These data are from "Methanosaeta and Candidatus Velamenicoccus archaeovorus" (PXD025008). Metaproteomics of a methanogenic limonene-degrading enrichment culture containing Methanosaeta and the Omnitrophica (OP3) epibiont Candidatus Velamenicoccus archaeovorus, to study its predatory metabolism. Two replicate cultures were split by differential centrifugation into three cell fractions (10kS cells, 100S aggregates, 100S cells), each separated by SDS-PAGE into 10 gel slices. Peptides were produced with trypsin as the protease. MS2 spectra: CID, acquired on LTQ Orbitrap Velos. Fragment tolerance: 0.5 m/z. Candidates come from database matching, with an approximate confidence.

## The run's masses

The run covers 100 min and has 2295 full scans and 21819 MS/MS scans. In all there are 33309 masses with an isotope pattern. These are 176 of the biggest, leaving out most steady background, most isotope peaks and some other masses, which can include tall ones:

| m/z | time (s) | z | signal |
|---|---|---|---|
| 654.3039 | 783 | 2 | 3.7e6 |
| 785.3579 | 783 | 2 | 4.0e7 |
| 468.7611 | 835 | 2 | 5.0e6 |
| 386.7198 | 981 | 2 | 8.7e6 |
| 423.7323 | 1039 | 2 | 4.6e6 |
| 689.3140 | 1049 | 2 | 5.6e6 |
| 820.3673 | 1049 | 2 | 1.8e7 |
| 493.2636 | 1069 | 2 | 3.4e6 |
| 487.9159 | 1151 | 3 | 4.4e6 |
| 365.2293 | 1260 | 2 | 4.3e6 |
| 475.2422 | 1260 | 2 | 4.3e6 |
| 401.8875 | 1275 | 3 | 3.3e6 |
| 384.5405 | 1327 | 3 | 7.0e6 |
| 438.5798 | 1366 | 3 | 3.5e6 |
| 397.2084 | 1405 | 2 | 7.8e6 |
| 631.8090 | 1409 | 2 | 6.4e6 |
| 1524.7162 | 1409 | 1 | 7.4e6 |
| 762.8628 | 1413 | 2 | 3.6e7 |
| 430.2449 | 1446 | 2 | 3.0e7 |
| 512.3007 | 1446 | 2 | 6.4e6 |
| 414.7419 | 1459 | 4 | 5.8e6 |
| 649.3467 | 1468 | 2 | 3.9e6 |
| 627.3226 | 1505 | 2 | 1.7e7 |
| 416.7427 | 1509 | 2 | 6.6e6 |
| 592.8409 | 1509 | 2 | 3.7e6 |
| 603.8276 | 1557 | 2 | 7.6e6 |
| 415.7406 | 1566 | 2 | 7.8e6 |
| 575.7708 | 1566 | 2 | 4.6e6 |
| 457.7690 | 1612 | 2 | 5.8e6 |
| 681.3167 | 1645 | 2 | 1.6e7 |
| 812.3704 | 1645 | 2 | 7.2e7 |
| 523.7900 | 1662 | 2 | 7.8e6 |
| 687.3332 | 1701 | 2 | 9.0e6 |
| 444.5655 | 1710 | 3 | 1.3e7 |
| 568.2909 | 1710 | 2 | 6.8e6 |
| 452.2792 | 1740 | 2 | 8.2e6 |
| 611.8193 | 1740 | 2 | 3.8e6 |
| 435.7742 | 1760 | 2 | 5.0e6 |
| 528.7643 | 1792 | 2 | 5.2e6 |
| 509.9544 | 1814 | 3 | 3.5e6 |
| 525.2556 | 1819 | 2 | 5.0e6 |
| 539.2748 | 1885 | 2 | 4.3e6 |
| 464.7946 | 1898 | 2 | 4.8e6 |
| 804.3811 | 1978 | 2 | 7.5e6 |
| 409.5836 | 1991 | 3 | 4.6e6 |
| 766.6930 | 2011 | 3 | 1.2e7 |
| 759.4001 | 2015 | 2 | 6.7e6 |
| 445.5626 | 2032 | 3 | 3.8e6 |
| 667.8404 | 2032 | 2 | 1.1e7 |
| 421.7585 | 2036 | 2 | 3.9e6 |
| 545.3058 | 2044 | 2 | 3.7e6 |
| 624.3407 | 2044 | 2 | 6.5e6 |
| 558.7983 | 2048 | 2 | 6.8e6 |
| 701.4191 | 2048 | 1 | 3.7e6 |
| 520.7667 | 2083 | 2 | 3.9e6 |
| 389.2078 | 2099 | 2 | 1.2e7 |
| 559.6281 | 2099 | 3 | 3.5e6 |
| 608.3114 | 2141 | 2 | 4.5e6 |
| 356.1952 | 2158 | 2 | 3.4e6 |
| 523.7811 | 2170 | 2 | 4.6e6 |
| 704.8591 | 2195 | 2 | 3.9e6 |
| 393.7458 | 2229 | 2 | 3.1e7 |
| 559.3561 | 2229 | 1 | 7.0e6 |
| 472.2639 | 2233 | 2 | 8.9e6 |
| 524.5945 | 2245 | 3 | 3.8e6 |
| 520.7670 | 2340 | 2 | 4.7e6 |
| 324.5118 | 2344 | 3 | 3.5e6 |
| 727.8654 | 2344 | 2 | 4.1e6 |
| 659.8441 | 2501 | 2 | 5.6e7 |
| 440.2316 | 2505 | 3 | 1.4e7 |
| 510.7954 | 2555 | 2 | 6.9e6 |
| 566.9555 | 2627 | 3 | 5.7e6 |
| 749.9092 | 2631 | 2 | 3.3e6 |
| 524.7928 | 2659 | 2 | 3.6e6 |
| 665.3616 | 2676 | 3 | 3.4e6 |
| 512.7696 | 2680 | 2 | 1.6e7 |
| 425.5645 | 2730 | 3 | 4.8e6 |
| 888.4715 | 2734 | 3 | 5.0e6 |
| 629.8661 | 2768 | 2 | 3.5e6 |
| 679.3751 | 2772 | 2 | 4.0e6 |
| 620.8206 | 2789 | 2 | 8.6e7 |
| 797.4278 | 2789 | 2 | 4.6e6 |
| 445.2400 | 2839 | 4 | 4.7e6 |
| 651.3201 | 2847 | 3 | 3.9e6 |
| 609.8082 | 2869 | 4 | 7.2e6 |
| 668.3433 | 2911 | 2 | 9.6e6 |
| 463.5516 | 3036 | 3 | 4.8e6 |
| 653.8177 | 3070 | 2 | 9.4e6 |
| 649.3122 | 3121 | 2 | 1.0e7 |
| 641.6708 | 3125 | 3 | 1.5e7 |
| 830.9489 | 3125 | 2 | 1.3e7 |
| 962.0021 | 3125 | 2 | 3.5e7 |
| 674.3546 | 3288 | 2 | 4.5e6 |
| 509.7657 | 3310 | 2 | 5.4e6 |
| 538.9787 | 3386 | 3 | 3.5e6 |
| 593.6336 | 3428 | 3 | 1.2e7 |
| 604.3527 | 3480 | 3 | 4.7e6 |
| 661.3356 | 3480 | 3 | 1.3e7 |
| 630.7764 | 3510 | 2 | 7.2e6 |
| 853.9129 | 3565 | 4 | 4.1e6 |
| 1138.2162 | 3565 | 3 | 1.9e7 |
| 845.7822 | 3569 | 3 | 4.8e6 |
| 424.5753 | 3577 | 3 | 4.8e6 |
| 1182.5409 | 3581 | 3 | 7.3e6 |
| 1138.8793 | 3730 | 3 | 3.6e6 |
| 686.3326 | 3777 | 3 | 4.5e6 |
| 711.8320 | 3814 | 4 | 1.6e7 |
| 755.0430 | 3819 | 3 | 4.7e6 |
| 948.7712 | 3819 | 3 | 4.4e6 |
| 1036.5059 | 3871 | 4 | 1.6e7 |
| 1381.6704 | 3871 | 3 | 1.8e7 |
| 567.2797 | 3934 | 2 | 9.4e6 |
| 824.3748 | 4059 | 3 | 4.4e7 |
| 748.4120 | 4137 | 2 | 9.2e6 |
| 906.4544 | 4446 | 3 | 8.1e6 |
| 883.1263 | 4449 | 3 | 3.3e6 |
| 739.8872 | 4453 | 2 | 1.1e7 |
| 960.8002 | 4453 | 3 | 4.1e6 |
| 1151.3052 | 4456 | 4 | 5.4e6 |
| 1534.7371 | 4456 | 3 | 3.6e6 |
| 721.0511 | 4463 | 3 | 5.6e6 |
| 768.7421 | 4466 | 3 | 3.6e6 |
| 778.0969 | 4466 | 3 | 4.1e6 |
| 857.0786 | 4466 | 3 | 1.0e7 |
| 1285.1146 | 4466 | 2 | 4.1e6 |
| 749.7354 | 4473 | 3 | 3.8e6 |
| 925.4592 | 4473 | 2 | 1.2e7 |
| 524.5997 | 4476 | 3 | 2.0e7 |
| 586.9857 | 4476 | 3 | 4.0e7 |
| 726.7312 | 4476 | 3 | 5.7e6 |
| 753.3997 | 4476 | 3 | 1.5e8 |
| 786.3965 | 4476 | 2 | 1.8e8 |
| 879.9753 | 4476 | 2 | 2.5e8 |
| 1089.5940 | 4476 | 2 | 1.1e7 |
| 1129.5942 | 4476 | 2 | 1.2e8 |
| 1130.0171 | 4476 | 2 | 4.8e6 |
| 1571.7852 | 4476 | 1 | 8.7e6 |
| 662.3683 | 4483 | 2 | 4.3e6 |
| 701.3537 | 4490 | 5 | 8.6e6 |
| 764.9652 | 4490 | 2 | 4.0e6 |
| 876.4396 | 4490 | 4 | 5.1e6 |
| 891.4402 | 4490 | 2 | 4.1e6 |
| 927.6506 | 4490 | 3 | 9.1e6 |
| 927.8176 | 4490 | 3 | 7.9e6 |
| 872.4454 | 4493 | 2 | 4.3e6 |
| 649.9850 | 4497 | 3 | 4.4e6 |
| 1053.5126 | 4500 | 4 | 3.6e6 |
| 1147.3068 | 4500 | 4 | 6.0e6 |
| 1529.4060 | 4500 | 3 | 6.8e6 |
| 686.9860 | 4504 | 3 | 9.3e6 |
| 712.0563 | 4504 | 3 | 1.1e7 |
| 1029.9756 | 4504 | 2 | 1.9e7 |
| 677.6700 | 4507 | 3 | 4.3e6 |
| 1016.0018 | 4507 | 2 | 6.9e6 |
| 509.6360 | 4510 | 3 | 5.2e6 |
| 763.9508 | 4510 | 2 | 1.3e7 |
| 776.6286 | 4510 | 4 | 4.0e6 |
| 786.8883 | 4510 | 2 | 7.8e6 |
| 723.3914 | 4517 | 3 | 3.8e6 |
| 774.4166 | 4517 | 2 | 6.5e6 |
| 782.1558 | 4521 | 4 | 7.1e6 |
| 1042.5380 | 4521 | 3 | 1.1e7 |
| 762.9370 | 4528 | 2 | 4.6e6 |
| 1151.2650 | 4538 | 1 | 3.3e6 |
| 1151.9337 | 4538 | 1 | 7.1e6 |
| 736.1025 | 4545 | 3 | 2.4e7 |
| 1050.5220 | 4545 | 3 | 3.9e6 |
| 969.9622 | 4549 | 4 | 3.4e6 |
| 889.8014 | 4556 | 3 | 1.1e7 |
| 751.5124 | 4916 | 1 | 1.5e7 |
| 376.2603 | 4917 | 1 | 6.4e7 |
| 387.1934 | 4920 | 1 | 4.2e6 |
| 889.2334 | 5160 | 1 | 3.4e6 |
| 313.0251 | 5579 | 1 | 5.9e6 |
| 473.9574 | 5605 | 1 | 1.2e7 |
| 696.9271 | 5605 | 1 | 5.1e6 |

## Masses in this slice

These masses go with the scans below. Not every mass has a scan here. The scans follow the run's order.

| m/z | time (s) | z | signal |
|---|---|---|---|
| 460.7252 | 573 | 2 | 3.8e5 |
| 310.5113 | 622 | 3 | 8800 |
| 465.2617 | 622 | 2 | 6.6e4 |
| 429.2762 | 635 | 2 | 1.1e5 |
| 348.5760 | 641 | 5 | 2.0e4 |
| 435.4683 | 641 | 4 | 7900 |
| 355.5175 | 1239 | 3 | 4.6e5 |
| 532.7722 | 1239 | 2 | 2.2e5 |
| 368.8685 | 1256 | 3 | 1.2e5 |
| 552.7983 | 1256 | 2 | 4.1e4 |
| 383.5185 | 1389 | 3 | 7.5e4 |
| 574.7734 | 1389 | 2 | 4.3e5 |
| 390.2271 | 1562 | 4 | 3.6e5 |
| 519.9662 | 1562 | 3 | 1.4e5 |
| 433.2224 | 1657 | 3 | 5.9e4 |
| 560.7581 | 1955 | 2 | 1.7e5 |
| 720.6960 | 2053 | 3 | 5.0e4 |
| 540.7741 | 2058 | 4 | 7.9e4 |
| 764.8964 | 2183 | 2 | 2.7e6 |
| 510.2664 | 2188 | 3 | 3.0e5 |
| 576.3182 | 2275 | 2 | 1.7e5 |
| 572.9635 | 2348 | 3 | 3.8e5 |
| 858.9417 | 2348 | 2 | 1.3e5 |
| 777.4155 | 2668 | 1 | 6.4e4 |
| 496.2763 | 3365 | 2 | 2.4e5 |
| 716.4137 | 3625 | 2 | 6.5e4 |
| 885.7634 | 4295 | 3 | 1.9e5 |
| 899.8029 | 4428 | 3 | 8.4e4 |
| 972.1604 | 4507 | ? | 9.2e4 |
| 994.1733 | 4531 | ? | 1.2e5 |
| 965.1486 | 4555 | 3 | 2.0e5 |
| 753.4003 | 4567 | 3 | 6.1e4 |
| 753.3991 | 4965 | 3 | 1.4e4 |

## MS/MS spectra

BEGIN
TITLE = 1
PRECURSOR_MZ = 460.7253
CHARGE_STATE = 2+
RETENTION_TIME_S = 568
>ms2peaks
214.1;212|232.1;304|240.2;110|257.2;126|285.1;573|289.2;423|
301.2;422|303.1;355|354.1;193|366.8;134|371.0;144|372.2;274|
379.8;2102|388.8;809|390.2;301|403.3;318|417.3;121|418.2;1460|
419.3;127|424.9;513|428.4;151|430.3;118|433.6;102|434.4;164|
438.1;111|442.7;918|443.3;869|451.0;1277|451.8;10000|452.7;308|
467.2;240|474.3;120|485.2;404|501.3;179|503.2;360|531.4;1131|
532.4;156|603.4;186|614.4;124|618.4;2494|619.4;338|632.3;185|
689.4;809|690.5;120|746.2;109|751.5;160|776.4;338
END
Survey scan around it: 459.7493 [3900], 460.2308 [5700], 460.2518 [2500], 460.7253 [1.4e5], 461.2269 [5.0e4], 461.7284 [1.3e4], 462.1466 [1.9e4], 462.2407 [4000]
Fragment matches: 289.2 y2, 418.2 y3, 531.4 y4, 618.4 y5, 689.4 y6, 776.4 y7, 388.8 y7^2+, 232.1 b3, 303.1 b4, 390.2 b5, 503.2 b6, 379.8 y7-18^2+, 214.1 b3-18, 285.1 b4-18, 372.2 b5-18, 485.2 b6-18, 451.8 p-18^2+, 419.3 y3 M+1, 532.4 y4 M+1, 619.4 y5 M+1, 690.5 y6 M+1
Proposed peptide: SGSASLENR
Certainty: near certain

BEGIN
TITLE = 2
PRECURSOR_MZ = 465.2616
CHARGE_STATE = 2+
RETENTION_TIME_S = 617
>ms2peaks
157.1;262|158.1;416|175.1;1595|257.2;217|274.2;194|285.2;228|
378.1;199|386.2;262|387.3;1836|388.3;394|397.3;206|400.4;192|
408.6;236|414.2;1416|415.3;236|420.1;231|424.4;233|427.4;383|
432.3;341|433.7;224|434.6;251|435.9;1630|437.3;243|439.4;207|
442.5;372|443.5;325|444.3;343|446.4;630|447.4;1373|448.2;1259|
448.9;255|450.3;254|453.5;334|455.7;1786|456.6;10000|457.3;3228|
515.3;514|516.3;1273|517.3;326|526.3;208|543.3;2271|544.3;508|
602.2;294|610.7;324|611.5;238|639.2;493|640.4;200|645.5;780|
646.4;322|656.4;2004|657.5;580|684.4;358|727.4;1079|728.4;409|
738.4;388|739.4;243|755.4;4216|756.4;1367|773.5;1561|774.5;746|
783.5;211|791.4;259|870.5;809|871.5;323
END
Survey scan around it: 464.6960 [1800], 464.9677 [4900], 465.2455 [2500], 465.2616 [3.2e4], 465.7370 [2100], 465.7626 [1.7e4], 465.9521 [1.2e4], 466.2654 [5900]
Fragment matches: 175.1 y1, 274.2 y2, 387.3 y3, 516.3 y4, 645.5 y5, 773.5 y6, 285.2 b2, 414.2 b3, 543.3 b4, 656.4 b5, 755.4 b6, 397.3 b3-17, 526.3 b4-17, 738.4 b6-17, 386.2 a3, 515.3 a4, 727.4 a6, 456.6 p-18^2+, 388.3 y3 M+1, 415.3 b3 M+1, 517.3 y4 M+1, 544.3 b4 M+1, 646.4 y5 M+1, 657.5 b5 M+1, 739.4 b6-17 M+1, 774.5 y6 M+1
Proposed peptide: RQEELVR
Certainty: near certain

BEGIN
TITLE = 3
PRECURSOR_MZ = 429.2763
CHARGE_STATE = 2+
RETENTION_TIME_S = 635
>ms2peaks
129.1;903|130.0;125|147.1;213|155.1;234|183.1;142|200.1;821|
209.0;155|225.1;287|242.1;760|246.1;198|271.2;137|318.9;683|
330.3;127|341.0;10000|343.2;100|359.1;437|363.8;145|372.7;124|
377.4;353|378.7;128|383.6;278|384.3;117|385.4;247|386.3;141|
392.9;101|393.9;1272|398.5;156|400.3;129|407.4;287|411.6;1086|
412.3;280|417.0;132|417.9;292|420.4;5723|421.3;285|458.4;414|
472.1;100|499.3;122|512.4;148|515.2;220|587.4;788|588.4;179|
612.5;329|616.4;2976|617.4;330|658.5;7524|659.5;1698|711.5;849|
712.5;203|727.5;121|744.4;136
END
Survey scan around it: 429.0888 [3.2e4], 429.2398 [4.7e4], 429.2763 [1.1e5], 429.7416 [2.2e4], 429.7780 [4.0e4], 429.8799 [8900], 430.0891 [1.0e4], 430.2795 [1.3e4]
Fragment matches: 147.1 y1, 458.4 y4, 587.4 y5, 658.5 y6, 393.9 y7^2+, 200.1 b2, 612.5 b6, 711.5 b7, 129.1 y1-18, 420.4 p-18^2+, 588.4 y5 M+1, 659.5 y6 M+1, 712.5 b7 M+1
Proposed peptide: AKAEVLVK
Certainty: near certain

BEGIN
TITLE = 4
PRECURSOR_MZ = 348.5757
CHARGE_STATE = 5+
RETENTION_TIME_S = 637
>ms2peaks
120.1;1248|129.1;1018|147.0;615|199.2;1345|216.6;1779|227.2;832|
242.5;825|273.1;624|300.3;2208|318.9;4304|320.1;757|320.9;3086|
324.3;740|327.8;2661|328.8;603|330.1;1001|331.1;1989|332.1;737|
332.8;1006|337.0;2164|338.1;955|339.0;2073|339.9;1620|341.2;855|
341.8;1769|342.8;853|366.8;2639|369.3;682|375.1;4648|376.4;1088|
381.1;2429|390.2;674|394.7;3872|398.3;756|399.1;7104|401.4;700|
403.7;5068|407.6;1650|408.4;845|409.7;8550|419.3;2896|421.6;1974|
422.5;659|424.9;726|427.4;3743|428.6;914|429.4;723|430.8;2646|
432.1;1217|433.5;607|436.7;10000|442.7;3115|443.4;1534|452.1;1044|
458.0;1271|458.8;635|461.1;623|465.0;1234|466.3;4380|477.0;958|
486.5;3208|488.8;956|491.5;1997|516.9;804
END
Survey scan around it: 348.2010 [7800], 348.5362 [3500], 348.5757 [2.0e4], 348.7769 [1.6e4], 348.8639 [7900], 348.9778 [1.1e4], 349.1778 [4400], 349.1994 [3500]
Fragment matches: 147.0 y1, 318.9 y3, 432.1 y4, 320.9 y6^2+, 442.7 y8^2+, 300.3 b5^2+, 436.7 b11^3+, 466.3 b4-18, 120.1 imm. F
Proposed peptide: FKAHDEKNEAHIGDK
Certainty: very likely

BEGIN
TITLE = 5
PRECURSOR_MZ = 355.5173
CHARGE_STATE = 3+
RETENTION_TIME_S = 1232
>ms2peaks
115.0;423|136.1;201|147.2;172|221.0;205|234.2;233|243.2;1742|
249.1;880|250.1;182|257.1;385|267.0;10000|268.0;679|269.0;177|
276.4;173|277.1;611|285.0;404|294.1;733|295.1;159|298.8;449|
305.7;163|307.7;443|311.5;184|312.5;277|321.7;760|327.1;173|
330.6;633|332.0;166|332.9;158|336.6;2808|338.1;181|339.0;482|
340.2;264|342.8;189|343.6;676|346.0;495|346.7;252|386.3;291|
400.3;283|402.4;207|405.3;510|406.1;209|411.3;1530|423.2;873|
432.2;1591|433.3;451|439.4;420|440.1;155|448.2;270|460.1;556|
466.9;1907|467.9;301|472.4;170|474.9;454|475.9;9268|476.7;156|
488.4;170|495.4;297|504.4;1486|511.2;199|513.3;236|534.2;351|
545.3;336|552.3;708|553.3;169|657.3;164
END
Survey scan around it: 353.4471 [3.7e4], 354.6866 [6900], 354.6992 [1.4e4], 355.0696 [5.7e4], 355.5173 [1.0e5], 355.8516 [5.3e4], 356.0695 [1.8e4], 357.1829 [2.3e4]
Fragment matches: 294.1 y2, 423.2 y3, 552.3 y4, 411.3 y6^2+, 475.9 y7^2+, 504.4 y8^2+, 336.6 y8^3+, 115.0 b2, 400.3 b4, 513.3 b5, 257.1 b5^2+, 321.7 b6^2+, 386.3 b7^2+, 466.9 y7-18^2+, 553.3 y4 M+1
Proposed peptide: GGERIEEFK
Certainty: near certain

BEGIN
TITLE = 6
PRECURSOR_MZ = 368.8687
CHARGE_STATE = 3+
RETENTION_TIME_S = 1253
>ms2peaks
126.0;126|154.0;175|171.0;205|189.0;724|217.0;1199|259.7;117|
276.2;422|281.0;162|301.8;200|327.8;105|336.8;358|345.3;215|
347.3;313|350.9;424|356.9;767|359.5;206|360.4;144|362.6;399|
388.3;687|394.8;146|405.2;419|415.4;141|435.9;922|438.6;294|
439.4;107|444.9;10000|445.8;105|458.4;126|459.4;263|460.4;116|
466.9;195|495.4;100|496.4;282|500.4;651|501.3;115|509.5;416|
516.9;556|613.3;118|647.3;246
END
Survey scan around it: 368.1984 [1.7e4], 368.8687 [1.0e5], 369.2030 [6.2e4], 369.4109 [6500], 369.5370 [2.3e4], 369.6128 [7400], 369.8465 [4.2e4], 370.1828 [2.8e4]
Fragment matches: 276.2 y2, 405.2 y3, 647.3 y5, 444.9 y7^2+, 509.5 y8^2+, 217.0 b2, 350.9 b6^2+, 435.9 y7-18^2+, 189.0 a2
Proposed peptide: SEIKELETR
Certainty: near certain

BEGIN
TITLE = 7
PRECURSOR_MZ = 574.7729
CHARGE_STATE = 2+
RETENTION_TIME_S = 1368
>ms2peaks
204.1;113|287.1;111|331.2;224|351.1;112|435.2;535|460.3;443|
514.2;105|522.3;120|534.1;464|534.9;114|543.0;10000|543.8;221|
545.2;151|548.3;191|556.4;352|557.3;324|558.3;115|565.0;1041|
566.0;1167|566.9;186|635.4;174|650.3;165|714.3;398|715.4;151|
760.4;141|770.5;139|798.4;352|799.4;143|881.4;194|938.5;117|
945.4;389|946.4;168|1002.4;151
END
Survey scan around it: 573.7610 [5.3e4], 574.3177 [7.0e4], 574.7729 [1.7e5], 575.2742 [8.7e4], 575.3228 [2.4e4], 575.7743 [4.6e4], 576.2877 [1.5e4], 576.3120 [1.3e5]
Fragment matches: 204.1 y2, 351.1 y3, 714.3 y6, 435.2 b3, 635.4 b5, 798.4 b6, 945.4 b7, 1002.4 b8, 566.0 p-18^2+, 715.4 y6 M+1, 799.4 b6 M+1, 946.4 b7 M+1
Proposed peptide: RYDISYM(ox)GK
Certainty: very likely

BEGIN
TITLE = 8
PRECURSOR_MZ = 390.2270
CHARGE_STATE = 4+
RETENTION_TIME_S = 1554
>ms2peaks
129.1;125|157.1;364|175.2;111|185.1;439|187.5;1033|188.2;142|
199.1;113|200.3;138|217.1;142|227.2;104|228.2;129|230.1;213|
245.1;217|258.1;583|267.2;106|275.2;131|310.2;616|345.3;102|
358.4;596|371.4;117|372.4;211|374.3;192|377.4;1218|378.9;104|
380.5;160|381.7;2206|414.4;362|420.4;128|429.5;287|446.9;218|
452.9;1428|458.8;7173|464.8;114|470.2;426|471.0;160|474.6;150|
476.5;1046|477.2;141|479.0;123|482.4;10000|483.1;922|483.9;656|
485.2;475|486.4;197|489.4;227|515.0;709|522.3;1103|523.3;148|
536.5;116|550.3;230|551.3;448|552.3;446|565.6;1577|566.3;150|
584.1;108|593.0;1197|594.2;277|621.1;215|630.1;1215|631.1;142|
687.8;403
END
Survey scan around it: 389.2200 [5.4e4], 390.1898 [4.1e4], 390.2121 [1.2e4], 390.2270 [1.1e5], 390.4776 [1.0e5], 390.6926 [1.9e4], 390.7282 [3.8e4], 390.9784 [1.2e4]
Fragment matches: 187.5 y3^2+, 489.4 y4, 515.0 y9^2+, 565.6 y10^2+, 377.4 y10^3+, 630.1 y11^2+, 458.8 y12^3+, 482.4 y13^3+, 185.1 b2, 593.0 b11^2+, 476.5 y13-18^3+, 157.1 a2
Proposed peptide: IADETGIKQIDVKK
Certainty: near certain

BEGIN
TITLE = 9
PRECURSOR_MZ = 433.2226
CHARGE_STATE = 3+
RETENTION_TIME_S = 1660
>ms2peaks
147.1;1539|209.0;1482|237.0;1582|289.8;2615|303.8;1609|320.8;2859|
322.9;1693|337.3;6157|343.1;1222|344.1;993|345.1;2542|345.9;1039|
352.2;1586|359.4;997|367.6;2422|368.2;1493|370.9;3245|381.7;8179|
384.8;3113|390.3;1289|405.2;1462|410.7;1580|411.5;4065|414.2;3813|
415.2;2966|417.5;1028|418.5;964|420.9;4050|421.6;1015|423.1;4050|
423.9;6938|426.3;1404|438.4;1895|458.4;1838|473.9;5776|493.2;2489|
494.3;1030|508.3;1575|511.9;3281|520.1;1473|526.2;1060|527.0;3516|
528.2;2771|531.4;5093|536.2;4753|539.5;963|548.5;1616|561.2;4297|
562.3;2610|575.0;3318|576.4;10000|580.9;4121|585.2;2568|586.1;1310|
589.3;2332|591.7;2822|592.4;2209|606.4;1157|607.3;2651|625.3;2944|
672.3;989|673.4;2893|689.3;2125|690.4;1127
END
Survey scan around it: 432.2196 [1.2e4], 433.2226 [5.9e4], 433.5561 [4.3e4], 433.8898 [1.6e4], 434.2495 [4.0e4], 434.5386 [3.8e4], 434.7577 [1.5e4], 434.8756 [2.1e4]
Fragment matches: 147.1 y1, 423.1 y3, 536.2 y4, 673.4 y5, 337.3 y5^2+, 473.9 y8^2+, 531.4 y9^2+, 580.9 y10^2+, 237.0 b2, 352.2 b3, 526.2 b5, 625.3 b6, 381.7 b7^2+, 438.4 b8^2+, 511.9 b9^2+, 576.4 b10^2+, 384.8 b10^3+
Proposed peptide: HVDSSVHLFEK
Certainty: near certain

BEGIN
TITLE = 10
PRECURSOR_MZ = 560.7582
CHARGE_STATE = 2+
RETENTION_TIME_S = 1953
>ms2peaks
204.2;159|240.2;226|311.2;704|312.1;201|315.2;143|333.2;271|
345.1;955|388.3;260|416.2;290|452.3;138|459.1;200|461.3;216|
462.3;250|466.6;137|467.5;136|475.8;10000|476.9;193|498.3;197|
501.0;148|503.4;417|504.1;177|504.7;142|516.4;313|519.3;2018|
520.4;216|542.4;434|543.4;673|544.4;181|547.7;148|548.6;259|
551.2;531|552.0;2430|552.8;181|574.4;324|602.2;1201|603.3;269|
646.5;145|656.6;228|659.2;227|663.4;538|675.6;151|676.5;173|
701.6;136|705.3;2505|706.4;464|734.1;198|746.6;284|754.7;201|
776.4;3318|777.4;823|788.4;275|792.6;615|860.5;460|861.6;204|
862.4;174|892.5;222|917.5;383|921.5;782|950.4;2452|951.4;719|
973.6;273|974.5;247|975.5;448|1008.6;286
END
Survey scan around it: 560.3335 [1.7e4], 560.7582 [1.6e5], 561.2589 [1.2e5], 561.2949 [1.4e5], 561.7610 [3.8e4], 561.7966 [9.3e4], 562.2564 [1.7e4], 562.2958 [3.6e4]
Fragment matches: 204.2 y2, 333.2 y3, 462.3 y4, 519.3 y5, 705.3 y6, 776.4 y7, 950.4 y8, 475.8 y8^2+, 345.1 b3, 416.2 b4, 602.2 b5, 659.2 b6, 788.4 b7, 917.5 b8, 388.3 a4, 552.0 p-18^2+, 520.4 y5 M+1, 603.3 b5 M+1, 706.4 y6 M+1, 777.4 y7 M+1, 951.4 y8 M+1
Proposed peptide: GIC(pam)AWGEEGK
Certainty: near certain

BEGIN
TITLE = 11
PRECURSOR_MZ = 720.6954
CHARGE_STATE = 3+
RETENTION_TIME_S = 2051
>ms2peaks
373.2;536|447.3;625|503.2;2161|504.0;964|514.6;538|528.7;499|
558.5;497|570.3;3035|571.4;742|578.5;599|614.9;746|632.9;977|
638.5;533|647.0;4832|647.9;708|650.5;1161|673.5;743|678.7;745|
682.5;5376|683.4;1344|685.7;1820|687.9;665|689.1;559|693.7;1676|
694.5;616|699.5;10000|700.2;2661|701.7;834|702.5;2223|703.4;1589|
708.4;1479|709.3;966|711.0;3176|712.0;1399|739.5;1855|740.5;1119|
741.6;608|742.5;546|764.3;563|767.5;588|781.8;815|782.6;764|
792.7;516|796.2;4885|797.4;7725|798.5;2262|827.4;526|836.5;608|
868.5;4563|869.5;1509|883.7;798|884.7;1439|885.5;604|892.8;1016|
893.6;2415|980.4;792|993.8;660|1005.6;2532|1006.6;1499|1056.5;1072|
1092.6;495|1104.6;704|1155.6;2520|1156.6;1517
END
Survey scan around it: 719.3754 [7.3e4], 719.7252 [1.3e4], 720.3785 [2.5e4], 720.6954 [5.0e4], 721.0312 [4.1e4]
Fragment matches: 570.3 y5, 797.4 y8, 868.5 y9, 1005.6 y10, 503.2 y10^2+, 1104.6 y11, 893.6 b8, 447.3 b8^2+, 1056.5 b9, 528.7 b9^2+, 1155.6 b10, 578.5 b10^2+, 647.0 b11^2+, 711.0 b13^2+, 739.5 b14^2+, 682.5 b12^2+ or b6, 796.2 b15^2+ or b7, 571.4 y5 M+1, 798.5 y8 M+1, 869.5 y9 M+1, 1006.6 y10 M+1, 1156.6 b10 M+1
Proposed peptide: RGM(ox)TGYNPYVHAGGIPLGQR
Certainty: near certain

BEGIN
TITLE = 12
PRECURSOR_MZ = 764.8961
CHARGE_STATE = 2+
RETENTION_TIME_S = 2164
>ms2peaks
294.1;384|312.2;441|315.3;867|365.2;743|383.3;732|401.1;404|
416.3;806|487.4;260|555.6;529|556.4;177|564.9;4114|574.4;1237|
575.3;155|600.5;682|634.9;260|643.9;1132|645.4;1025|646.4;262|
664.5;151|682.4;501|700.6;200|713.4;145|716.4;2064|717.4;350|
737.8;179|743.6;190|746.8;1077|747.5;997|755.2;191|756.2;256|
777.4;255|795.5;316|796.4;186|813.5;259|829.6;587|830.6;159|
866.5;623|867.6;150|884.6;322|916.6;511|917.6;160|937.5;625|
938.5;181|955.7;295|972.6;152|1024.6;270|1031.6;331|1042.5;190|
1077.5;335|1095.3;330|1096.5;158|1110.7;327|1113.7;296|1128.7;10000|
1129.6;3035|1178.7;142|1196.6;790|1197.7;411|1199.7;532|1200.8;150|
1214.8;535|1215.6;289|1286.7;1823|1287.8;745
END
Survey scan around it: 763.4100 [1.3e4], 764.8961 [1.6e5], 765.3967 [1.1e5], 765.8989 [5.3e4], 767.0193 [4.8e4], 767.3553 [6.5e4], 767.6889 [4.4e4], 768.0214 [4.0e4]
Fragment matches: 315.3 y3, 416.3 y4, 487.4 y5, 574.4 y6, 645.4 y7, 716.4 y8, 829.6 y9, 916.6 y10, 1031.6 y11, 1128.7 y12, 564.9 y12^2+, 1199.7 y13, 600.5 y13^2+, 1286.7 y14, 643.9 y14^2+, 401.1 b4, 813.5 b8, 884.6 b9, 955.7 b10, 1042.5 b11, 1113.7 b12, 1214.8 b13, 1110.7 y12-18, 312.2 b3-18, 383.3 b4-18, 682.4 b7-18, 795.5 b8-18, 866.5 b9-18, 937.5 b10-18, 1024.6 b11-18, 1196.6 b13-18, 575.3 y6 M+1, 646.4 y7 M+1, 717.4 y8 M+1, 796.4 b8-18 M+1, 830.6 y9 M+1, 867.6 b9-18 M+1, 917.6 y10 M+1, 1129.6 y12 M+1, 1200.8 y13 M+1, 1215.6 b13 M+1, 1287.8 y14 M+1
Proposed peptide: EISAPDSLAASATPAK
Certainty: near certain

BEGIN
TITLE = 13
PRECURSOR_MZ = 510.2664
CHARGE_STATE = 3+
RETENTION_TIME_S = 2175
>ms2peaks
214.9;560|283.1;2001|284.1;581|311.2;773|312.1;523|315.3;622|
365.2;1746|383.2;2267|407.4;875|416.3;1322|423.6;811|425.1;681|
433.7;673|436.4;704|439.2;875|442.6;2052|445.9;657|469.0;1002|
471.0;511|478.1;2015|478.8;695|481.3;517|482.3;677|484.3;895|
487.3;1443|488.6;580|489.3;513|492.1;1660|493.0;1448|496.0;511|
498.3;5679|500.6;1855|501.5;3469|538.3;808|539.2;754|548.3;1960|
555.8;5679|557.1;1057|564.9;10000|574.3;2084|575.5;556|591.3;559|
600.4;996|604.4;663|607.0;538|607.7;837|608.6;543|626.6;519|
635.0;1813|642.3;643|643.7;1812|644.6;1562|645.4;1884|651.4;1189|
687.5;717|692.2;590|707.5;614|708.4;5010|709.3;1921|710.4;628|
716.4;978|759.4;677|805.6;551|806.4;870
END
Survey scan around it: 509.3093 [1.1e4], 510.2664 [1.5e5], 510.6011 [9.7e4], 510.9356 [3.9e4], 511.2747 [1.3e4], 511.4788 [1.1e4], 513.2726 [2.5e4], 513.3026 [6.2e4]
Same neutral mass as scan 12, at another charge and at about the same time. The peaks in common include scan 12's y4, y5, y6, y7, y8, y12^2+, y13^2+ and y14^2+.
Fragment matches: 315.3 y3, 416.3 y4, 487.3 y5, 574.3 y6, 645.4 y7, 716.4 y8, 564.9 y12^2+, 600.4 y13^2+, 643.7 y14^2+, 498.3 b5, 407.4 b8^2+, 607.7 b13^2+, 555.8 y12-18^2+, 383.2 b4-18, 548.3 b12-18^2+, 575.5 y6 M+1
Proposed peptide: EISAPDSLAASATPAK
Certainty: near certain

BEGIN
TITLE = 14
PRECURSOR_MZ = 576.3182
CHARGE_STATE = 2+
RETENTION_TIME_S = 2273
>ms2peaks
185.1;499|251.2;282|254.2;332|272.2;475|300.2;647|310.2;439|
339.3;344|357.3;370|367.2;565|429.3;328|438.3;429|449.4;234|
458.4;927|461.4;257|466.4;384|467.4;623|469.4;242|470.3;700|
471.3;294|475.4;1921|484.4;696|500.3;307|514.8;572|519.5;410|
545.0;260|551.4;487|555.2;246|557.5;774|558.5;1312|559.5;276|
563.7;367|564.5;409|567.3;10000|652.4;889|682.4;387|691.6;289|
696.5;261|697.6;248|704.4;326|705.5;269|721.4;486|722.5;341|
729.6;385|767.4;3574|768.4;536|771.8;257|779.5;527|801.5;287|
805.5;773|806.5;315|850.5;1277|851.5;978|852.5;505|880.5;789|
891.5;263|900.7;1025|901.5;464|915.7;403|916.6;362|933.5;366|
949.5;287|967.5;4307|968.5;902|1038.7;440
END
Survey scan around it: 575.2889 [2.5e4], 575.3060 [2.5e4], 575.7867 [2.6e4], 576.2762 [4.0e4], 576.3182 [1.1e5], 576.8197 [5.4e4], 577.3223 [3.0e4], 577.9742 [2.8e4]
Fragment matches: 310.2 y2, 438.3 y3, 551.4 y4, 652.4 y5, 767.4 y6, 880.5 y7, 967.5 y8, 1038.7 y9, 185.1 b2, 272.2 b3, 500.3 b5, 949.5 y8-18, 475.4 y8-18^2+, 254.2 b3-18, 367.2 b4-18, 696.5 b7-18, 357.3 a4, 567.3 p-18^2+, 768.4 y6 M+1, 968.5 y8 M+1
Proposed peptide: LASIDTIQYK
Certainty: near certain

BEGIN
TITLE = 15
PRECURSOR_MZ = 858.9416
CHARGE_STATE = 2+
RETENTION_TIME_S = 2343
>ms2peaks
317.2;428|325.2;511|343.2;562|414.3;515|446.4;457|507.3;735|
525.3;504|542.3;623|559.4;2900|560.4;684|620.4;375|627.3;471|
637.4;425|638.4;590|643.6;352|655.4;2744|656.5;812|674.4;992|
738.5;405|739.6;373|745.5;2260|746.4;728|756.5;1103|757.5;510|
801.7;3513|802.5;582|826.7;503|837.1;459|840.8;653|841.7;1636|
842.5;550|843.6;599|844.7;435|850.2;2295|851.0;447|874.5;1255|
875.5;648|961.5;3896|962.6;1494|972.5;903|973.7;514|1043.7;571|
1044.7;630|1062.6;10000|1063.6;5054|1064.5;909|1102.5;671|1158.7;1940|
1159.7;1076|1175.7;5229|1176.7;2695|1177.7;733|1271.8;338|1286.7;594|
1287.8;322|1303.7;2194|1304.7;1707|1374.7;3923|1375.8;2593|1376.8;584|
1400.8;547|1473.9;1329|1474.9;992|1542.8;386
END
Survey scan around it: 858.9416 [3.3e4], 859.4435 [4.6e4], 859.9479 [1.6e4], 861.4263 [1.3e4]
Fragment matches: 317.2 y3, 446.4 y4, 559.4 y5, 674.4 y6, 745.5 y7, 874.5 y8, 961.5 y9, 1062.6 y10, 1175.7 y11, 1303.7 y12, 1374.7 y13, 1473.9 y14, 801.7 y15^2+, 343.2 b3, 414.3 b4, 655.4 b6, 756.5 b7, 843.6 b8, 972.5 b9, 1043.7 b10, 1158.7 b11, 1271.8 b12, 1400.8 b13, 1542.8 b15, 1044.7 y10-18, 1286.7 y12-17, 325.2 b3-18, 525.3 b5-17, 637.4 b6-18, 638.4 b6-17, 738.5 b7-18, 850.2 p-18^2+, 560.4 y5 M+1, 656.5 b6 M+1, 746.4 y7 M+1, 757.5 b7 M+1, 875.5 y8 M+1, 962.6 y9 M+1, 973.7 b9 M+1, 1063.6 y10 M+1, 1159.7 b11 M+1, 1176.7 y11 M+1, 1287.8 y12-17 M+1, 1304.7 y12 M+1, 1375.8 y13 M+1, 1474.9 y14 M+1
Proposed peptide: DKVAQITSEADLEAAR
Certainty: near certain

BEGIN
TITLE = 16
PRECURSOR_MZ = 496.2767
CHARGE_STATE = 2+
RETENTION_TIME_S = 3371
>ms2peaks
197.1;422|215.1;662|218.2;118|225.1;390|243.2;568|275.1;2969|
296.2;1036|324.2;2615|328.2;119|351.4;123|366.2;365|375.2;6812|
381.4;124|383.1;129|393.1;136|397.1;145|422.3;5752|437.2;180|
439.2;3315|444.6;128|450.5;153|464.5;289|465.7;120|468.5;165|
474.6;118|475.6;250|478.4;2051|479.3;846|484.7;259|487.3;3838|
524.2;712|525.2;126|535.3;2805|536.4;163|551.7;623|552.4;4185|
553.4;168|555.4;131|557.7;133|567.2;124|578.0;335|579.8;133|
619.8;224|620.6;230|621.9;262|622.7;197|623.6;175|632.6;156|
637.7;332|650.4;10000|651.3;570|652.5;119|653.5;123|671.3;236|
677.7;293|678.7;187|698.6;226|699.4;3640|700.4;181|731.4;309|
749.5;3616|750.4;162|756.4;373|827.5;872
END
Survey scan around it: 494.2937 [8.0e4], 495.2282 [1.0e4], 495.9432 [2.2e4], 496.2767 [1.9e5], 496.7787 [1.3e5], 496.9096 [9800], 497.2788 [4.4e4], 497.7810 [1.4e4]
Fragment matches: 275.1 y3, 422.3 y4, 535.3 y5, 650.4 y6, 749.5 y7, 375.2 y7^2+, 243.2 b2, 731.4 y7-18, 225.1 b2-18, 324.2 b3-18, 439.2 b4-18, 552.4 b5-18, 699.4 b6-18, 756.4 b7-18, 827.5 b8-18, 487.3 p-18^2+, 536.4 y5 M+1, 553.4 b5-18 M+1, 651.3 y6 M+1, 700.4 b6-18 M+1, 750.4 y7 M+1
Proposed peptide: EIVDLFGAK
Certainty: near certain

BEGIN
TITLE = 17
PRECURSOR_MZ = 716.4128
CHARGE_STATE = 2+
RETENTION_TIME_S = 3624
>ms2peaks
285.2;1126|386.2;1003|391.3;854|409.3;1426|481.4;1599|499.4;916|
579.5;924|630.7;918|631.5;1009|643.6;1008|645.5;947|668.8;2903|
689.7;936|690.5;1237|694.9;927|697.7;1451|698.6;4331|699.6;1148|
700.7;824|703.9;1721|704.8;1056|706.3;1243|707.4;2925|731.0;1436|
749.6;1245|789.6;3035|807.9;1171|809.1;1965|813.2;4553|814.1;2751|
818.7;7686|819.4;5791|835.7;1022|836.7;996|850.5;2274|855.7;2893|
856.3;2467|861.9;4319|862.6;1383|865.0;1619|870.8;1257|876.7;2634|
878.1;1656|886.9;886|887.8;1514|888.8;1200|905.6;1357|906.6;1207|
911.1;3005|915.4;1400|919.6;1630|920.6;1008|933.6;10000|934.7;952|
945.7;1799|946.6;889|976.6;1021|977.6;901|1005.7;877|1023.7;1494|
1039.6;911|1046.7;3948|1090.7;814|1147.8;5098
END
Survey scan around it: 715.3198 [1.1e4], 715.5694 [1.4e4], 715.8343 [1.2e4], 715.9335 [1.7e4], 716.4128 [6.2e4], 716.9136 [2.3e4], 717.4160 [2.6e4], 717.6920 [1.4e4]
Fragment matches: 409.3 y3, 579.5 y5, 789.6 y7, 876.7 y8, 933.6 y9, 1046.7 y10, 1147.8 y11, 285.2 b3, 386.2 b4, 499.4 b5, 1023.7 b11, 391.3 y3-18, 481.4 b5-18, 1005.7 b11-18, 934.7 y9 M+1
Proposed peptide: NGLTLGSPIGLYVK
Certainty: near certain

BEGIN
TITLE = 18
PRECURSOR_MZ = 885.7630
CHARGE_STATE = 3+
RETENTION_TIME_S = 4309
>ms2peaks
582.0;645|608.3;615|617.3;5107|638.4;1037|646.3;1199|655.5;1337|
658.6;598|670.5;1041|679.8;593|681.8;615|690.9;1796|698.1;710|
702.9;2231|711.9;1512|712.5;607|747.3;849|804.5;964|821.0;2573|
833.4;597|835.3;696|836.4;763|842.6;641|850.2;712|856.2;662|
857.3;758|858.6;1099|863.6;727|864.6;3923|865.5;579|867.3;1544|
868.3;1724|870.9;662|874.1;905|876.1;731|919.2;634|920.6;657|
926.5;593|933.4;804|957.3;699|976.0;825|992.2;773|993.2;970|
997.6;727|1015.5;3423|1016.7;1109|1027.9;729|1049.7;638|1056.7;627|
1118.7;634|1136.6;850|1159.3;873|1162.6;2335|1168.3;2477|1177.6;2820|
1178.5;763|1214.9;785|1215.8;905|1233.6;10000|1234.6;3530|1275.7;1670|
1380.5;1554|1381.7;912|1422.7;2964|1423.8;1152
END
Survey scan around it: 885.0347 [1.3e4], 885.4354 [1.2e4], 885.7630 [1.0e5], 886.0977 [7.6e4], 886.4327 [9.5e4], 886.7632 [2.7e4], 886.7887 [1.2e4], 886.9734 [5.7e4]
Fragment matches: 670.5 y6, 833.4 y7, 920.6 y8, 1136.6 y10, 1233.6 y11, 617.3 y11^2+, 1380.5 y12, 690.9 y12^2+, 747.3 y13^2+, 821.0 y14^2+, 1015.5 b9, 1162.6 b10, 582.0 b10^2+, 1275.7 b11, 638.4 b11^2+, 1422.7 b12, 711.9 b12^2+, 1118.7 b19^2+, 1168.3 b20^2+, 608.3 y11-18^2+, 681.8 y12-18^2+, 997.6 b9-18, 702.9 b12-18^2+, 1027.9 b18-18^2+, 1159.3 b20-18^2+, 1016.7 b9 M+1, 1234.6 y11 M+1, 1381.7 y12 M+1, 1423.8 b12 M+1
Proposed peptide: KLDDSIETIFLM(ox)PSESYSYVSSK
Certainty: near certain

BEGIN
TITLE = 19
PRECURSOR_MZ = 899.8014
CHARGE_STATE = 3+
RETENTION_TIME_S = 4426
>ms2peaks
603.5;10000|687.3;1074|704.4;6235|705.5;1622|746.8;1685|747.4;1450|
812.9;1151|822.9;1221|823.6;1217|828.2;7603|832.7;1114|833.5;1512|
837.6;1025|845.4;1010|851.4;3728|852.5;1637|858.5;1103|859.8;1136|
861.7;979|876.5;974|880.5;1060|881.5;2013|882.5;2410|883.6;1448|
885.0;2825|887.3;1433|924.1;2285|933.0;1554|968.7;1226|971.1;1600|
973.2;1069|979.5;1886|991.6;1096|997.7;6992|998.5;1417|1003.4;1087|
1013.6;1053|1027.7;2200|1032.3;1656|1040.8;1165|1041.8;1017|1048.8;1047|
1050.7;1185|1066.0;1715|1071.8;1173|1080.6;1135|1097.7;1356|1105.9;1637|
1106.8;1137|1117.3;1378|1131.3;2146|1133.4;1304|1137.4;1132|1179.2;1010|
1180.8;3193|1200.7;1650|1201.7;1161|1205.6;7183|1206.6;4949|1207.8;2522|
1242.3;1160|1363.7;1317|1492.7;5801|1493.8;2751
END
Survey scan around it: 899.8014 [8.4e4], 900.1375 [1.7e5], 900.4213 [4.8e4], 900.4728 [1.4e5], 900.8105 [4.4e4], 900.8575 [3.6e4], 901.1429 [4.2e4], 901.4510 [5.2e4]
Fragment matches: 704.4 y6, 851.4 y7, 979.5 y8, 1205.6 y10, 603.5 y10^2+, 1048.8 y17^2+, 1105.9 y18^2+, 1179.2 y19^2+, 1200.7 b11, 1363.7 b12, 1492.7 b13, 924.1 b16^2+, 997.7 b17^2+, 1131.3 b20^2+, 1180.8 b21^2+, 705.5 y6 M+1, 852.5 y7 M+1, 1201.7 b11 M+1, 1206.6 y10 M+1, 1493.8 b13 M+1
Proposed peptide: IAVGFNLDKIEYEPEQFPGLVYR
Certainty: near certain

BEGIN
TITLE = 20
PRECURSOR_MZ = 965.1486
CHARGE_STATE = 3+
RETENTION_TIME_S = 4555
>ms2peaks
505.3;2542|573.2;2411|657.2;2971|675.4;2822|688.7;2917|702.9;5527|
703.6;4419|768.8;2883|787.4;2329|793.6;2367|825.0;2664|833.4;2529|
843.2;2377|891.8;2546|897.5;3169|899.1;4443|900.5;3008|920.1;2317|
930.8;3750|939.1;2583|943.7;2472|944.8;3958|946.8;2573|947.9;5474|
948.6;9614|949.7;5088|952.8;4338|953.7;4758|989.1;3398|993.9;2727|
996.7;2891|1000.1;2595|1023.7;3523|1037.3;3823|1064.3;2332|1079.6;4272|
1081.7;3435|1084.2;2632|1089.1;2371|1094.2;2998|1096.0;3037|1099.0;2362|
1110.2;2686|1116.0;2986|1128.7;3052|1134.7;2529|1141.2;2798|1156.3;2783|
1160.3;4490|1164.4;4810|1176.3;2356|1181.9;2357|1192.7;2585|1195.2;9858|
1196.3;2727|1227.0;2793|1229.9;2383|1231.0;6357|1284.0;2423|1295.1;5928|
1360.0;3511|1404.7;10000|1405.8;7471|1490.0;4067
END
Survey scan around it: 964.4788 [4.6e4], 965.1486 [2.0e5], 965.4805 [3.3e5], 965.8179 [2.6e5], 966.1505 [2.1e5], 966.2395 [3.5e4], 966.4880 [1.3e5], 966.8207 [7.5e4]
Fragment matches: 505.3 y4, 675.4 y6, 948.6 y9, 1079.6 y10, 1192.7 y11, 1404.7 y13, 702.9 y13^2+, 768.8 y14^2+, 825.0 y15^2+, 900.5 b8, 1490.0 b13, 1110.2 b20^2+, 1195.2 b22^2+, 1231.0 b23^2+, 1295.1 b24^2+, 1128.7 b10-18, 787.4 b7 or y7-17, 949.7 y9 M+1, 1405.8 y13 M+1
Proposed peptide: SFKPDLVLMDVLMPDLMGSEVAAQMR
Certainty: near certain

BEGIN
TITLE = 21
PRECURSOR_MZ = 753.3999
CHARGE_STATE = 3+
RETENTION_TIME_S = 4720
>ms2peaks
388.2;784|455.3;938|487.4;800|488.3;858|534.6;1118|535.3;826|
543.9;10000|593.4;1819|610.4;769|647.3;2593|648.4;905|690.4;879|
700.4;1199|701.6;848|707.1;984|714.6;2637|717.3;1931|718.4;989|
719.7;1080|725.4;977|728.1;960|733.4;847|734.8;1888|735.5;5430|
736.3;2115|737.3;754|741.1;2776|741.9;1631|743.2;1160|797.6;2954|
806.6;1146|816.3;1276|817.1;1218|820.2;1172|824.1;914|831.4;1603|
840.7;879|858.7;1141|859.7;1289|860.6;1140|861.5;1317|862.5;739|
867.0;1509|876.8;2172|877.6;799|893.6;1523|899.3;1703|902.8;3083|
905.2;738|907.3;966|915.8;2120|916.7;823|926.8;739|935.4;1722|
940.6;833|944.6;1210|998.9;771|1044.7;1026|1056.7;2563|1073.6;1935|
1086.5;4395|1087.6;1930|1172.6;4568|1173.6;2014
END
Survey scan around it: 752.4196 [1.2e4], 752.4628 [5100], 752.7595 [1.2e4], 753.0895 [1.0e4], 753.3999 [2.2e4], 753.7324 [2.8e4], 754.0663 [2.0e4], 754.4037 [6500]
Fragment matches: 647.3 y5, 861.5 y7, 1086.5 y9, 543.9 y9^2+, 593.4 y10^2+, 714.6 y12^2+, 816.3 y14^2+, 867.0 y15^2+, 902.8 y16^2+, 1044.7 y19^2+, 455.3 b5, 831.4 b9, 1172.6 b12, 806.6 b16^2+, 1056.7 b20^2+, 610.4 b7-17, 648.4 y5 M+1, 862.5 y7 M+1, 1087.6 y9 M+1, 1173.6 b12 M+1
Proposed peptide: GIANVATGFLEVPQTIGQEWK
Certainty: near certain

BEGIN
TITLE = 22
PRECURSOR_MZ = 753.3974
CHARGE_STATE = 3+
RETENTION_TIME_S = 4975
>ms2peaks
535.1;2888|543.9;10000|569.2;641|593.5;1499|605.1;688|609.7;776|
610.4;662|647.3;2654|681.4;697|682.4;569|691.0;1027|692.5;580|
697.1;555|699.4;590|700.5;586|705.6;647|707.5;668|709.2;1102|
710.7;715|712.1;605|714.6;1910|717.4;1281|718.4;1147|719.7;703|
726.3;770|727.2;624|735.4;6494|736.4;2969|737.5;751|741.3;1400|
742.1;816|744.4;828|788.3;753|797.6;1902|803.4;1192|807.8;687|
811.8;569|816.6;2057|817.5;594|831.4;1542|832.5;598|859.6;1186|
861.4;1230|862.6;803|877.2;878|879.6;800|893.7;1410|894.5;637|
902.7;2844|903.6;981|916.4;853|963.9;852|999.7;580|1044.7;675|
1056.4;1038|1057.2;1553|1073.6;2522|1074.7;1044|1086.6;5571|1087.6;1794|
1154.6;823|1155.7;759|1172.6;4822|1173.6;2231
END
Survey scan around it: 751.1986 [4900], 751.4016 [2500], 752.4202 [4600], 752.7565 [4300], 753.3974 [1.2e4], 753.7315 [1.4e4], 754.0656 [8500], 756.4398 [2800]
Same precursor as scan 21, but 4 min later. The peaks in common include scan 21's y7, y9, y9^2+, y10^2+, y12^2+, y14^2+, y16^2+ and y19^2+.
Fragment matches: 647.3 y5, 861.4 y7, 1086.6 y9, 543.9 y9^2+, 593.5 y10^2+, 714.6 y12^2+, 816.6 y14^2+, 902.7 y16^2+, 1044.7 y19^2+, 831.4 b9, 1073.6 b11, 1172.6 b12, 699.4 b14^2+, 610.4 b7-17, 1154.6 b12-18, 797.6 b16-18^2+, 832.5 b9 M+1, 1074.7 b11 M+1, 1087.6 y9 M+1, 1155.7 b12-18 M+1, 1173.6 b12 M+1
Proposed peptide: GIANVATGFLEVPQTIGQEWK
Certainty: very likely

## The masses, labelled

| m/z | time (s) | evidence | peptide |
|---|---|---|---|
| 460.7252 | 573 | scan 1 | SGSASLENR |
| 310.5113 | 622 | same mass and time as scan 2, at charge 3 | RQEELVR |
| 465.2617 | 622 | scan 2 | RQEELVR |
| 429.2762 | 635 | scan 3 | AKAEVLVK |
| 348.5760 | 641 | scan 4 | FKAHDEKNEAHIGDK |
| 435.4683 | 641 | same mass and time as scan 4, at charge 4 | FKAHDEKNEAHIGDK |
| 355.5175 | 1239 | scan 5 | GGERIEEFK |
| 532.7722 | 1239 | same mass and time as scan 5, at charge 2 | GGERIEEFK |
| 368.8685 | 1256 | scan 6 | SEIKELETR |
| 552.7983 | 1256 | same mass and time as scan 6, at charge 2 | SEIKELETR |
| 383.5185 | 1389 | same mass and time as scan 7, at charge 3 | RYDISYM(ox)GK |
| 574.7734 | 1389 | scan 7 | RYDISYM(ox)GK |
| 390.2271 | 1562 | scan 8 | IADETGIKQIDVKK |
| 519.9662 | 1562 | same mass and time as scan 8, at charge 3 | IADETGIKQIDVKK |
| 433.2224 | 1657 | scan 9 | HVDSSVHLFEK |
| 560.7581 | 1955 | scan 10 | GIC(pam)AWGEEGK |
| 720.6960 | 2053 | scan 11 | RGM(ox)TGYNPYVHAGGIPLGQR |
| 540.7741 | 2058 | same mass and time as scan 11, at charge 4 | RGM(ox)TGYNPYVHAGGIPLGQR |
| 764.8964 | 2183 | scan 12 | EISAPDSLAASATPAK |
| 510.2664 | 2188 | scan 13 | EISAPDSLAASATPAK |
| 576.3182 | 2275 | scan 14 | LASIDTIQYK |
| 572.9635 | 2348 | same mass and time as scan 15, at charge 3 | DKVAQITSEADLEAAR |
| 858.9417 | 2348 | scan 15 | DKVAQITSEADLEAAR |
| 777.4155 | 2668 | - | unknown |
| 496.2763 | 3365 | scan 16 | EIVDLFGAK |
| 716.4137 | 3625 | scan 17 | NGLTLGSPIGLYVK |
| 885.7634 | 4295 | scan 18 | KLDDSIETIFLM(ox)PSESYSYVSSK |
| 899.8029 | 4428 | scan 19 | IAVGFNLDKIEYEPEQFPGLVYR |
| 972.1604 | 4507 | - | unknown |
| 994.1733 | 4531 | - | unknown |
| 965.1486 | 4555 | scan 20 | SFKPDLVLMDVLMPDLMGSEVAAQMR |
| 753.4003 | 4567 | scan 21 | GIANVATGFLEVPQTIGQEWK |
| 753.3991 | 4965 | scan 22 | GIANVATGFLEVPQTIGQEWK |